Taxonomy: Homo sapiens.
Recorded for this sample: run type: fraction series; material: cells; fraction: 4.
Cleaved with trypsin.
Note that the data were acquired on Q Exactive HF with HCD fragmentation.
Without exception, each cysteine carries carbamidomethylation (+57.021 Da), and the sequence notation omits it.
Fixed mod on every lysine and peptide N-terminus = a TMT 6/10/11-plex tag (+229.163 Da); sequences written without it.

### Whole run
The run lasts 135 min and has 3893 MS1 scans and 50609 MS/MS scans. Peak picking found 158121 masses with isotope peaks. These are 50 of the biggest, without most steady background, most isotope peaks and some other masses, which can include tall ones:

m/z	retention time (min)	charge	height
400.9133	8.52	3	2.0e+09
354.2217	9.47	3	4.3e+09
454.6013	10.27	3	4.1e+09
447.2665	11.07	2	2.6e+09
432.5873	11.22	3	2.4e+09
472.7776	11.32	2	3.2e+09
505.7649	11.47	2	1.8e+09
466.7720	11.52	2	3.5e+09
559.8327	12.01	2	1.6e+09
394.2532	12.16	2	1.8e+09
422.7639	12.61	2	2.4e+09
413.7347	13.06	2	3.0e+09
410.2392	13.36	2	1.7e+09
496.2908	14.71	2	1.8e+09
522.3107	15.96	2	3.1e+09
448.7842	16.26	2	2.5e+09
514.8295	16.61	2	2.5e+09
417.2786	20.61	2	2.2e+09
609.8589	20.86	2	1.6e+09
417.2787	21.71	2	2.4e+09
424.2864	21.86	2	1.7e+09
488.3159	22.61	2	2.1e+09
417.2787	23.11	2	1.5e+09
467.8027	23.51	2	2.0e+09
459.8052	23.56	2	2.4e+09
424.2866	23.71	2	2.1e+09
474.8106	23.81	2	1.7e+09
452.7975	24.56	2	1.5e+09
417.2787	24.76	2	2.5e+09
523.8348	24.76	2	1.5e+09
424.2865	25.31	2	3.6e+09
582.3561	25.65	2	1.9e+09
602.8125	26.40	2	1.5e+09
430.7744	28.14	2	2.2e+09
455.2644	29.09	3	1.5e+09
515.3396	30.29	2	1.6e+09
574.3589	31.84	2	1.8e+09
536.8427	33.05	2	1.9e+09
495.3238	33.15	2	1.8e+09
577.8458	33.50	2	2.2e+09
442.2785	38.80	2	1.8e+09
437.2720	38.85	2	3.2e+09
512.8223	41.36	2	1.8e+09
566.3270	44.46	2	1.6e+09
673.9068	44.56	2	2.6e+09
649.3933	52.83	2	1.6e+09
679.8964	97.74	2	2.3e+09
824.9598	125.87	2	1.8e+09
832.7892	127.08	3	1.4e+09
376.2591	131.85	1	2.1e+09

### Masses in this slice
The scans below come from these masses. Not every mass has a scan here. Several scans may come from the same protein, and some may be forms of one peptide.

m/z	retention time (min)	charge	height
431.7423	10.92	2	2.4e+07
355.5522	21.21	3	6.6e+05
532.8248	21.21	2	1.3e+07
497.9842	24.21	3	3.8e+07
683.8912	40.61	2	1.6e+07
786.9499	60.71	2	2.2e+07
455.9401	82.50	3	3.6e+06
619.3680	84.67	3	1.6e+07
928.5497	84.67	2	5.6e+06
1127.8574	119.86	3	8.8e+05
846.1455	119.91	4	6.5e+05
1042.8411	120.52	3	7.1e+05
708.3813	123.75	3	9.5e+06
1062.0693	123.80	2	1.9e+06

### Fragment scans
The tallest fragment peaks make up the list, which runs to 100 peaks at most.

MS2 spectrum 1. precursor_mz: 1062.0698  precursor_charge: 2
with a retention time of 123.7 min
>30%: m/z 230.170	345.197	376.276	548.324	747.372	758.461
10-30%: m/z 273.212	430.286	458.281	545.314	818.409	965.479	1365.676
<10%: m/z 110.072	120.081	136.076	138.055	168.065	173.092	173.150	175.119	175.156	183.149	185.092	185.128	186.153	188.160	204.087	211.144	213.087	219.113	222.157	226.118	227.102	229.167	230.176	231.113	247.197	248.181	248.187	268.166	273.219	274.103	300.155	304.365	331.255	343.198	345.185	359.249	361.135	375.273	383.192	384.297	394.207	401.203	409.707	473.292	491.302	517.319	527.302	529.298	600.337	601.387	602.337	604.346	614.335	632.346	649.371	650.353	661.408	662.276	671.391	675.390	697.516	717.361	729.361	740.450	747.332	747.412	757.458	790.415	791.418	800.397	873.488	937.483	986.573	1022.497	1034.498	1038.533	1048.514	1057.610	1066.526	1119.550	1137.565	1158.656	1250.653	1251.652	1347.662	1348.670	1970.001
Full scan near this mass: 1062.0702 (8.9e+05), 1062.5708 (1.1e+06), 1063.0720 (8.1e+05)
Peptide call: DISSDAFTALDPLGDK
Probability correct: 99%
Peak identities:
mz,ion
376.276,y1
491.302,y2
548.324,y3
661.408,y4
758.461,y5
873.488,y6
986.573,y7
1057.610,y8
1158.656,y9
345.197,b1
458.281,b2
545.314,b3
632.346,b4
747.372,b5
818.409,b6
965.479,b7
1066.526,b8
1137.565,b9
1250.653,b10
1365.676,b11
359.249,y1-NH3
473.292,y2-H2O
740.450,y5-H2O
527.302,b3-H2O
614.335,b4-H2O
729.361,b5-H2O
800.397,b6-H2O
1048.514,b8-H2O
1119.550,b9-H2O
1347.662,b11-H2O
430.286,a2
517.319,a3
604.346,a4
790.415,a6
937.483,a7
1038.533,a8
173.092,int(TA)
183.149,int(PL-CO)
185.092,int(DP-CO)
185.128,int(AL)
211.144,int(PL)
213.087,int(DP)
219.113,int(AF)
268.166,int(PLG)
274.103,int(SDA)
300.155,int(ALD)
361.135,int(SSDA)
383.192,int(DPLG)
401.203,int(TALD)
120.081,immonium F
230.170,cleaved tag
1251.652,b10 M+1
1348.670,b11-H2O M+1

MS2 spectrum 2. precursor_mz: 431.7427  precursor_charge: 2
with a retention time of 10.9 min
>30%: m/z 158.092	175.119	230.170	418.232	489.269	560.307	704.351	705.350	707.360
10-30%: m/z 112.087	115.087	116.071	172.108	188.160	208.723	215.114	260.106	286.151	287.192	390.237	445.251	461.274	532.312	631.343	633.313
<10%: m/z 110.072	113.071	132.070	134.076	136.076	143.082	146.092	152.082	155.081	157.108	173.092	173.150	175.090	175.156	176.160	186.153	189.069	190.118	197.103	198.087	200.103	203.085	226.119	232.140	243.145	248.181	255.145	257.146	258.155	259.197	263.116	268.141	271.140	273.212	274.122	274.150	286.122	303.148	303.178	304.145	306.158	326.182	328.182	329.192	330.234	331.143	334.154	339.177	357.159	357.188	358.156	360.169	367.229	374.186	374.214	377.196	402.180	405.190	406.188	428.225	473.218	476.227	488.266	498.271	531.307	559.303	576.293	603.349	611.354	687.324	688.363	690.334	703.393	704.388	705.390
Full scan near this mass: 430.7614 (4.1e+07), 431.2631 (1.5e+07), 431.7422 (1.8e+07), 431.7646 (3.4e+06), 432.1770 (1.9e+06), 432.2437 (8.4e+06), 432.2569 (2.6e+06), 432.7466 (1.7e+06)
Peptide call: GMAAAGR
Probability correct: 99%
Peak identities:
mz,ion
175.119,y1
232.140,y2
303.178,y3
374.214,y4
445.251,y5
576.293,y6
287.192,b1
418.232,b2
489.269,b3
560.307,b4
631.343,b5
688.363,b6
157.108,y1-H2O
158.092,y1-NH3
215.114,y2-NH3
286.151,y3-NH3
357.188,y4-NH3
428.225,y5-NH3
259.197,a1
390.237,a2
461.274,a3
532.312,a4
603.349,a5
115.087,int(AA-CO)
143.082,int(AA)
175.090,int(MA-CO)
200.103,int(AAG)
203.085,int(MA)
271.140,int(AAAG)
274.122,int(MAA)
112.087,immonium R-NH3
230.170,cleaved tag

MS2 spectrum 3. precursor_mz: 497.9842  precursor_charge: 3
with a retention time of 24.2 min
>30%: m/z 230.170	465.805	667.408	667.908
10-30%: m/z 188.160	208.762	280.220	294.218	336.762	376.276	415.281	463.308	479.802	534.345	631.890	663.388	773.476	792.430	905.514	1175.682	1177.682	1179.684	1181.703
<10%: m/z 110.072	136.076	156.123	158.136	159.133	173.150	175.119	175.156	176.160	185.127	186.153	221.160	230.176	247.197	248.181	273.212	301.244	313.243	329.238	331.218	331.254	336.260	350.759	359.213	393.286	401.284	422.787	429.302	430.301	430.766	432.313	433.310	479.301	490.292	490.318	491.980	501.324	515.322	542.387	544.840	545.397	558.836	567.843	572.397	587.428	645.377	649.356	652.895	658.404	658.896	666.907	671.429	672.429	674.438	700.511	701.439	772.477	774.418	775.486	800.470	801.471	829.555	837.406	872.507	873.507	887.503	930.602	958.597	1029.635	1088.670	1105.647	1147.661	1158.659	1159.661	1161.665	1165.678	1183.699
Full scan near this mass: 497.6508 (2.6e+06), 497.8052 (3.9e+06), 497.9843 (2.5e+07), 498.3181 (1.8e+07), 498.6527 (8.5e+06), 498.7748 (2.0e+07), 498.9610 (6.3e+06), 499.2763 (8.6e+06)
Peptide call: KIEEASK
Probability correct: 99%
Peak identities:
mz,ion
376.276,y1
463.308,y2
534.345,y3
663.388,y4
792.430,y5
905.514,y6
587.428,b1
294.218,b1^2
700.511,b2
350.759,b2^2
829.555,b3
415.281,b3^2
958.597,b4
479.802,b4^2
1029.635,b5
515.322,b5^2
558.836,b6^2
645.377,y4-H2O
774.418,y5-H2O
887.503,y6-H2O
930.602,a4
491.980,p-H2O^3
230.170,cleaved tag

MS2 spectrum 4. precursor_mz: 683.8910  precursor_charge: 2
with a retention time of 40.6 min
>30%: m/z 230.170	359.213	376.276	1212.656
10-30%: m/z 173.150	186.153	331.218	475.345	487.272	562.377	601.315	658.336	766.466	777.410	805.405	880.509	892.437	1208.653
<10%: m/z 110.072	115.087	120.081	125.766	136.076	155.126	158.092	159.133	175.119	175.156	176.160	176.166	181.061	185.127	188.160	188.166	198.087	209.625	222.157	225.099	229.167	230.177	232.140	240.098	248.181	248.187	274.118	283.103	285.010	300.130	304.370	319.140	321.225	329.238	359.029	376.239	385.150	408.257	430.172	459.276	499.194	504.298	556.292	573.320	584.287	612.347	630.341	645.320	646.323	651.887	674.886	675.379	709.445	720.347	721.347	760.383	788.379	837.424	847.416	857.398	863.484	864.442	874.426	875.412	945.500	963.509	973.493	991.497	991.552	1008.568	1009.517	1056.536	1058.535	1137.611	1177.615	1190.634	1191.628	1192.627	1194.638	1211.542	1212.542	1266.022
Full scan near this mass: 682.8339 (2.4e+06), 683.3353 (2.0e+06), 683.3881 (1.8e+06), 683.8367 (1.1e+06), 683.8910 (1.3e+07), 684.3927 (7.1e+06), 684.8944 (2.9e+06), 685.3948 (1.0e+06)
Peptide call: EQNGFSVK
Probability correct: 99%
Peak identities:
mz,ion
376.276,y1
475.345,y2
562.377,y3
709.445,y4
766.466,y5
880.509,y6
1008.568,y7
359.213,b1
487.272,b2
601.315,b3
658.336,b4
805.405,b5
892.437,b6
991.497,b7
863.484,y6-NH3
584.287,b3-NH3
788.379,b5-NH3
874.426,b6-H2O
875.412,b6-NH3
973.493,b7-H2O
331.218,a1
459.276,a2
573.320,a3
630.341,a4
777.410,a5
864.442,a6
963.509,a7
674.886,p-H2O^2
675.379,p-NH3^2
300.130,int(QNG)
319.140,int(NGF)
120.081,immonium F
230.170,cleaved tag

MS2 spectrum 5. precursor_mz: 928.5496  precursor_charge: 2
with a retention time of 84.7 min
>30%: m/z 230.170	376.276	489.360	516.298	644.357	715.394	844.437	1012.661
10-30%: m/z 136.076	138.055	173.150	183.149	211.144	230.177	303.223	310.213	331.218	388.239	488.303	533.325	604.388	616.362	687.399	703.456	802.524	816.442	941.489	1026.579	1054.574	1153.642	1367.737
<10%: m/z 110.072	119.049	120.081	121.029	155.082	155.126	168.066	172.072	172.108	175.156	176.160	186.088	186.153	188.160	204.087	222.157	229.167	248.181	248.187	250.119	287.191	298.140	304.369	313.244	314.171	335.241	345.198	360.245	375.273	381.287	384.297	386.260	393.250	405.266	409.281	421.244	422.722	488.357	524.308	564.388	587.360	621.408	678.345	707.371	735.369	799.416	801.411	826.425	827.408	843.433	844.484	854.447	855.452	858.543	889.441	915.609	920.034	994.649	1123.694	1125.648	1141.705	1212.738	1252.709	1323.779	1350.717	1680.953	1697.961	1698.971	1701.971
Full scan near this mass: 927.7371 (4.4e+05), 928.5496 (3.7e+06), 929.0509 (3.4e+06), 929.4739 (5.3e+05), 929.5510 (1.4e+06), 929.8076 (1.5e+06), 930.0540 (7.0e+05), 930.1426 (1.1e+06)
Peptide call: TGQQAEPLVVDLK
Probability correct: 99%
Peak identities:
mz,ion
376.276,y1
489.360,y2
604.388,y3
703.456,y4
802.524,y5
915.609,y6
1012.661,y7
1141.705,y8
1212.738,y9
331.218,b1
388.239,b2
516.298,b3
644.357,b4
715.394,b5
844.437,b6
941.489,b7
1054.574,b8
1153.642,b9
1252.709,b10
1367.737,b11
587.360,y3-NH3
994.649,y7-H2O
1123.694,y8-H2O
1323.779,y10-NH3
826.425,b6-H2O
827.408,b6-NH3
1350.717,b11-NH3
303.223,a1
360.245,a2
488.303,a3
616.362,a4
687.399,a5
816.442,a6
1026.579,a8
1125.648,a9
920.034,p-NH3^2
183.149,int(PL-CO)
186.088,int(GQ)
211.144,int(PL)
298.140,int(AEP)
310.213,int(PLV)
314.171,int(VVD)
409.281,int(PLVV)
524.308,int(PLVVD)
230.170,cleaved tag

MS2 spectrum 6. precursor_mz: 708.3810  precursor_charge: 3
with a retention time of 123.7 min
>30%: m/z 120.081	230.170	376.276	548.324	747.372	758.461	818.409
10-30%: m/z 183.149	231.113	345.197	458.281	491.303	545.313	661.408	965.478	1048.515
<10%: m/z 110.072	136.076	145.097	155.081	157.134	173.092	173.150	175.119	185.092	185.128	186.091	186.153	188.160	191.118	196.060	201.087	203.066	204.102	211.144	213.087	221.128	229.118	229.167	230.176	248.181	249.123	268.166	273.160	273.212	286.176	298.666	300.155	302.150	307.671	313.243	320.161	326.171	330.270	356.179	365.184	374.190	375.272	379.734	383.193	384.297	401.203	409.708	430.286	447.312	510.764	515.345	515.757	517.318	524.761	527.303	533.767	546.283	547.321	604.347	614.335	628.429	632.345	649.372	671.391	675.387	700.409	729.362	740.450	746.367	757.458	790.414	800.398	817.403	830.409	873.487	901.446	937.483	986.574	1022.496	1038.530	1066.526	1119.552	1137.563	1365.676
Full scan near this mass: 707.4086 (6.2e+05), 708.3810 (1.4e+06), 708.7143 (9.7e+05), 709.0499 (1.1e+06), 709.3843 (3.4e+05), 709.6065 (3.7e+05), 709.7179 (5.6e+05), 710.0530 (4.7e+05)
The same neutral mass as scan 1, at another charge and at about the same time. The peaks in common include that scan's b11, y1, y2, y3, y4, y5, y6 and y7.
Peptide call: DISSDAFTALDPLGDK
Probability correct: 99%
Peak identities:
mz,ion
376.276,y1
491.303,y2
548.324,y3
661.408,y4
758.461,y5
379.734,y5^2
873.487,y6
986.574,y7
345.197,b1
458.281,b2
545.313,b3
632.345,b4
747.372,b5
818.409,b6
965.478,b7
1066.526,b8
1137.563,b9
1365.676,b11
740.450,y5-H2O
527.303,b3-H2O
614.335,b4-H2O
729.362,b5-H2O
800.398,b6-H2O
1048.515,b8-H2O
1119.552,b9-H2O
430.286,a2
517.318,a3
604.347,a4
790.414,a6
937.483,a7
1038.530,a8
145.097,int(TA-CO)
155.081,int(TA-H2O)
157.134,int(AL-CO)
173.092,int(TA)
183.149,int(PL-CO)
185.092,int(DP-CO)
185.128,int(AL)
203.066,int(SD)
211.144,int(PL)
213.087,int(DP)
221.128,int(FT-CO)
229.118,int(LD)
231.113,int(FT-H2O)
249.123,int(FT)
268.166,int(PLG)
286.176,int(TAL)
300.155,int(ALD)
302.150,int(AFT-H2O)
320.161,int(AFT)
326.171,int(LDP)
383.193,int(DPLG)
401.203,int(TALD)
120.081,immonium F
230.170,cleaved tag

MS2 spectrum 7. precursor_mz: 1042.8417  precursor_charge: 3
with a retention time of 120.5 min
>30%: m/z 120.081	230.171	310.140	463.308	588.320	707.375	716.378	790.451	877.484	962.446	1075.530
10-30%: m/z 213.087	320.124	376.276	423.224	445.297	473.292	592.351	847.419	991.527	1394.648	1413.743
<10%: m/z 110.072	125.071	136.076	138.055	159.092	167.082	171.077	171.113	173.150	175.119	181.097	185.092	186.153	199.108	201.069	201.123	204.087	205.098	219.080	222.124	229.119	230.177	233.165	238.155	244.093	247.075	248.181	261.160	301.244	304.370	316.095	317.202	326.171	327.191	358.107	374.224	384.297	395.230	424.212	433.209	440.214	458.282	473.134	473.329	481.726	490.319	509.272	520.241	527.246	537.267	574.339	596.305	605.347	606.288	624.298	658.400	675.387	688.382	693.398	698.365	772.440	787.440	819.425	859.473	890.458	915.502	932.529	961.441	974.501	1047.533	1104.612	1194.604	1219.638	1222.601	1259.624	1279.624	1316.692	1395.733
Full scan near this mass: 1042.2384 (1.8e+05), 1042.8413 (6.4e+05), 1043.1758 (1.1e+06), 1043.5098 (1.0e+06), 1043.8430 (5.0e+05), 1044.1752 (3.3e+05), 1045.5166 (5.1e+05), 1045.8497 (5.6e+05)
Peptide call: SGVDQMDLFGDMSTPPDLNSPTESK
Probability correct: 99%
Peak identities:
mz,ion
376.276,y1
463.308,y2
592.351,y3
693.398,y4
790.451,y5
877.484,y6
991.527,y7
1104.612,y8
1219.638,y9
1316.692,y10
1413.743,y11
707.375,y11^2
317.202,b1
374.224,b2
473.292,b3
588.320,b4
716.378,b5
847.419,b6
962.446,b7
1075.530,b8
1222.601,b9
1279.624,b10
1394.648,b11
574.339,y3-H2O
675.387,y4-H2O
772.440,y5-H2O
859.473,y6-H2O
974.501,y7-NH3
1395.733,y11-H2O
698.365,b5-H2O
445.297,a3
688.382,a5
819.425,a6
1047.533,a8
1194.604,a9
167.082,int(SP-H2O)
171.113,int(TP-CO)
181.097,int(TP-H2O)
185.092,int(SP)
199.108,int(TP)
201.069,int(MS-H2O)
201.123,int(DL-CO)
205.098,int(FG)
213.087,int(PD)
219.080,int(MS)
229.119,int(DL)
233.165,int(LF-CO)
244.093,int(DQ)
247.075,int(MD)
261.160,int(LF)
310.140,int(PPD)
320.124,int(FGD)
326.171,int(PDL)
423.224,int(PPDL)
433.209,int(DLFG)
440.214,int(PDLN)
527.246,int(PDLNS)
537.267,int(PPDLN)
624.298,int(PPDLNS)
120.081,immonium F
230.171,cleaved tag

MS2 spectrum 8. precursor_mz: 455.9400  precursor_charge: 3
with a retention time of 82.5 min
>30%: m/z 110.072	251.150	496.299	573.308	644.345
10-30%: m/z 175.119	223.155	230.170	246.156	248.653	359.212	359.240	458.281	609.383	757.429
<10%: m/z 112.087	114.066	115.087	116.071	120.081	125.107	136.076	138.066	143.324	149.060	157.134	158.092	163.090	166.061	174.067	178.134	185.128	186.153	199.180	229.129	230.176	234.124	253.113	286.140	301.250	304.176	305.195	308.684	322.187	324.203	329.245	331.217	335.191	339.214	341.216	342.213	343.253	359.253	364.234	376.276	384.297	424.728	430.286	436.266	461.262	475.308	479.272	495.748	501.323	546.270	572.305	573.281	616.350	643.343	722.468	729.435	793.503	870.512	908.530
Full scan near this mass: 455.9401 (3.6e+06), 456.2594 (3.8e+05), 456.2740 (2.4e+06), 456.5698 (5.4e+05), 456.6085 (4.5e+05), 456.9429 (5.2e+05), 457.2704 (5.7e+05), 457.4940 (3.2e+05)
Peptide call: EVDALLHLAR
Probability correct: 99%
Peak identities:
mz,ion
175.119,y1
246.156,y2
359.240,y3
496.299,y4
248.653,y4^2
609.383,y5
305.195,y5^2
722.468,y6
793.503,y7
908.530,y8
359.212,b1
458.281,b2
573.308,b3
644.345,b4
757.429,b5
870.512,b6
158.092,y1-NH3
229.129,y2-NH3
342.213,y3-NH3
479.272,y4-NH3
331.217,a1
430.286,a2
616.350,a4
729.435,a5
157.134,int(AL-CO)
185.128,int(AL)
223.155,int(LH-CO)
251.150,int(LH)
286.140,int(VDA)
322.187,int(HLA)
364.234,int(LLH)
110.072,immonium H
112.087,immonium R-NH3
230.170,cleaved tag

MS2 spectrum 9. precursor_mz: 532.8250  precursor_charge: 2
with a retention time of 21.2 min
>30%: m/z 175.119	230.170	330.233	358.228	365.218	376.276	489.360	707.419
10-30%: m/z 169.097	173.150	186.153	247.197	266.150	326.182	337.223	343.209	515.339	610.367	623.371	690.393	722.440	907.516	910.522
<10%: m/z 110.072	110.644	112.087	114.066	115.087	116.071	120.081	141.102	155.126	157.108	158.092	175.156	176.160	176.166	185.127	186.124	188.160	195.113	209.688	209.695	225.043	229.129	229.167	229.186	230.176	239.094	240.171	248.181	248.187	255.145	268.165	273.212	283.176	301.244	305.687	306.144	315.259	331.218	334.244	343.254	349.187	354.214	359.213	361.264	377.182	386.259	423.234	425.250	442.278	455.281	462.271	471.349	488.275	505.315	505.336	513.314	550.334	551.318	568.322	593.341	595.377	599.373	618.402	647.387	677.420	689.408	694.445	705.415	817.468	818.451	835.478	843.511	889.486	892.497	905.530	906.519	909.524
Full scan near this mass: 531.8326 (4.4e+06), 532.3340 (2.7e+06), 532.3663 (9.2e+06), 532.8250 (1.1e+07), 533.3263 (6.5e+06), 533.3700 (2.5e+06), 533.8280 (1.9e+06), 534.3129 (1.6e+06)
Peptide call: QPPAVPAR
Probability correct: 99%
Peak identities:
mz,ion
175.119,y1
343.209,y3
442.278,y4
513.314,y5
610.367,y6
305.687,y6^2
707.419,y7
354.214,y7^2
358.228,b1
455.281,b2
623.371,b4
722.440,b5
157.108,y1-H2O
158.092,y1-NH3
229.129,y2-NH3
326.182,y3-NH3
425.250,y4-NH3
593.341,y6-NH3
690.393,y7-NH3
705.415,b5-NH3
330.233,a1
595.377,a4
694.445,a5
266.150,int(PPA)
268.165,int(PAV)
365.218,int(PPAV)
462.271,int(PPAVP)
112.087,immonium R-NH3
230.170,cleaved tag

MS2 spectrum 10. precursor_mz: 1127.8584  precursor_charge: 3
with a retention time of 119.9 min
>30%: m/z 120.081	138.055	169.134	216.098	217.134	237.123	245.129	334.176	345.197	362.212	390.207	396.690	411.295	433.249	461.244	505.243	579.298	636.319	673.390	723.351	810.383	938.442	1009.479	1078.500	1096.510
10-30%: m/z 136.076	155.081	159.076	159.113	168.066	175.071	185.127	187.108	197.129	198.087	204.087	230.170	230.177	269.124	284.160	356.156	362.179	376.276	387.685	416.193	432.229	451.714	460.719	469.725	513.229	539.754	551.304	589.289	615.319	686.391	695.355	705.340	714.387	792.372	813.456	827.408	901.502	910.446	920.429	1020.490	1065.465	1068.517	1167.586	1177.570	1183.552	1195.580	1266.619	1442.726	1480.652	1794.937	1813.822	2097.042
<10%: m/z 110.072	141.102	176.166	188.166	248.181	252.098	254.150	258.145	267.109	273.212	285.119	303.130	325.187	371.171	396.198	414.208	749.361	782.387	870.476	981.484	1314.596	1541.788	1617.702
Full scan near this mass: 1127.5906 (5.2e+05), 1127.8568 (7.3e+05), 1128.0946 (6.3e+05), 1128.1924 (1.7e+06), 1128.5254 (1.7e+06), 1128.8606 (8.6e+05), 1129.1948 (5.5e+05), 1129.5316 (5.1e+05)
Peptide call: DSFGSSQASVASSQPVSSEMYRDPFGNPFA
Probability correct: 99%
Peak identities:
mz,ion
237.123,y2
334.176,y3
505.243,y5
749.361,y7
1020.490,y9
1183.552,y10
1314.596,y11
1617.702,y14
1813.822,y16
345.197,b1
432.229,b2
579.298,b3
636.319,b4
723.351,b5
810.383,b6
938.442,b7
1009.479,b8
1096.510,b9
1195.580,b10
1266.619,b11
705.340,b5-H2O
792.372,b6-H2O
920.429,b7-H2O
1078.500,b9-H2O
1177.570,b10-H2O
551.304,a3
695.355,a5
782.387,a6
910.446,a7
981.484,a8
1068.517,a9
1167.586,a10
258.145,int(ASV)
269.124,int(GNP)
284.160,int(PVS)
285.119,int(SSQ-H2O)
303.130,int(SSQ)
325.187,int(QPV)
416.193,int(PFGN)
120.081,immonium F
136.076,immonium Y
230.170,cleaved tag

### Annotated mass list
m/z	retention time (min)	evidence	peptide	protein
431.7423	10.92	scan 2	GMAAAGR	DAB2
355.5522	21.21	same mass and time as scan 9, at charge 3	QPPAVPAR	DAB2
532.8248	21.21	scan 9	QPPAVPAR	DAB2
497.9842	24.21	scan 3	KIEEASK	DAB2
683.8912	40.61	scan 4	EQNGFSVK	DAB2
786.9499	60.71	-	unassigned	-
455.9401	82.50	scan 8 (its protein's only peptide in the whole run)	EVDALLHLAR	KIFC1 (rests on one peptide)
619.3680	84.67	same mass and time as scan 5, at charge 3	TGQQAEPLVVDLK	DAB2
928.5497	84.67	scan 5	TGQQAEPLVVDLK	DAB2
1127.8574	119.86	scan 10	DSFGSSQASVASSQPVSSEMYRDPFGNPFA	DAB2
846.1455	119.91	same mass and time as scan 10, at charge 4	DSFGSSQASVASSQPVSSEMYRDPFGNPFA	DAB2
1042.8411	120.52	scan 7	SGVDQMDLFGDMSTPPDLNSPTESK	DAB2
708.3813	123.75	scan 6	DISSDAFTALDPLGDK	DAB2
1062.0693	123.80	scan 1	DISSDAFTALDPLGDK	DAB2

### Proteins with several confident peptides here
- Scans 1, 2, 3, 4, 5, 6, 7, 9 and 10: 8 peptides of Disabled homolog 2 (DAB2, P98082). These scans cover residues 78-84, 151-163, 181-187, 208-232, 385-392, 631-646, 662-669 and 741-770 of its 770 residues.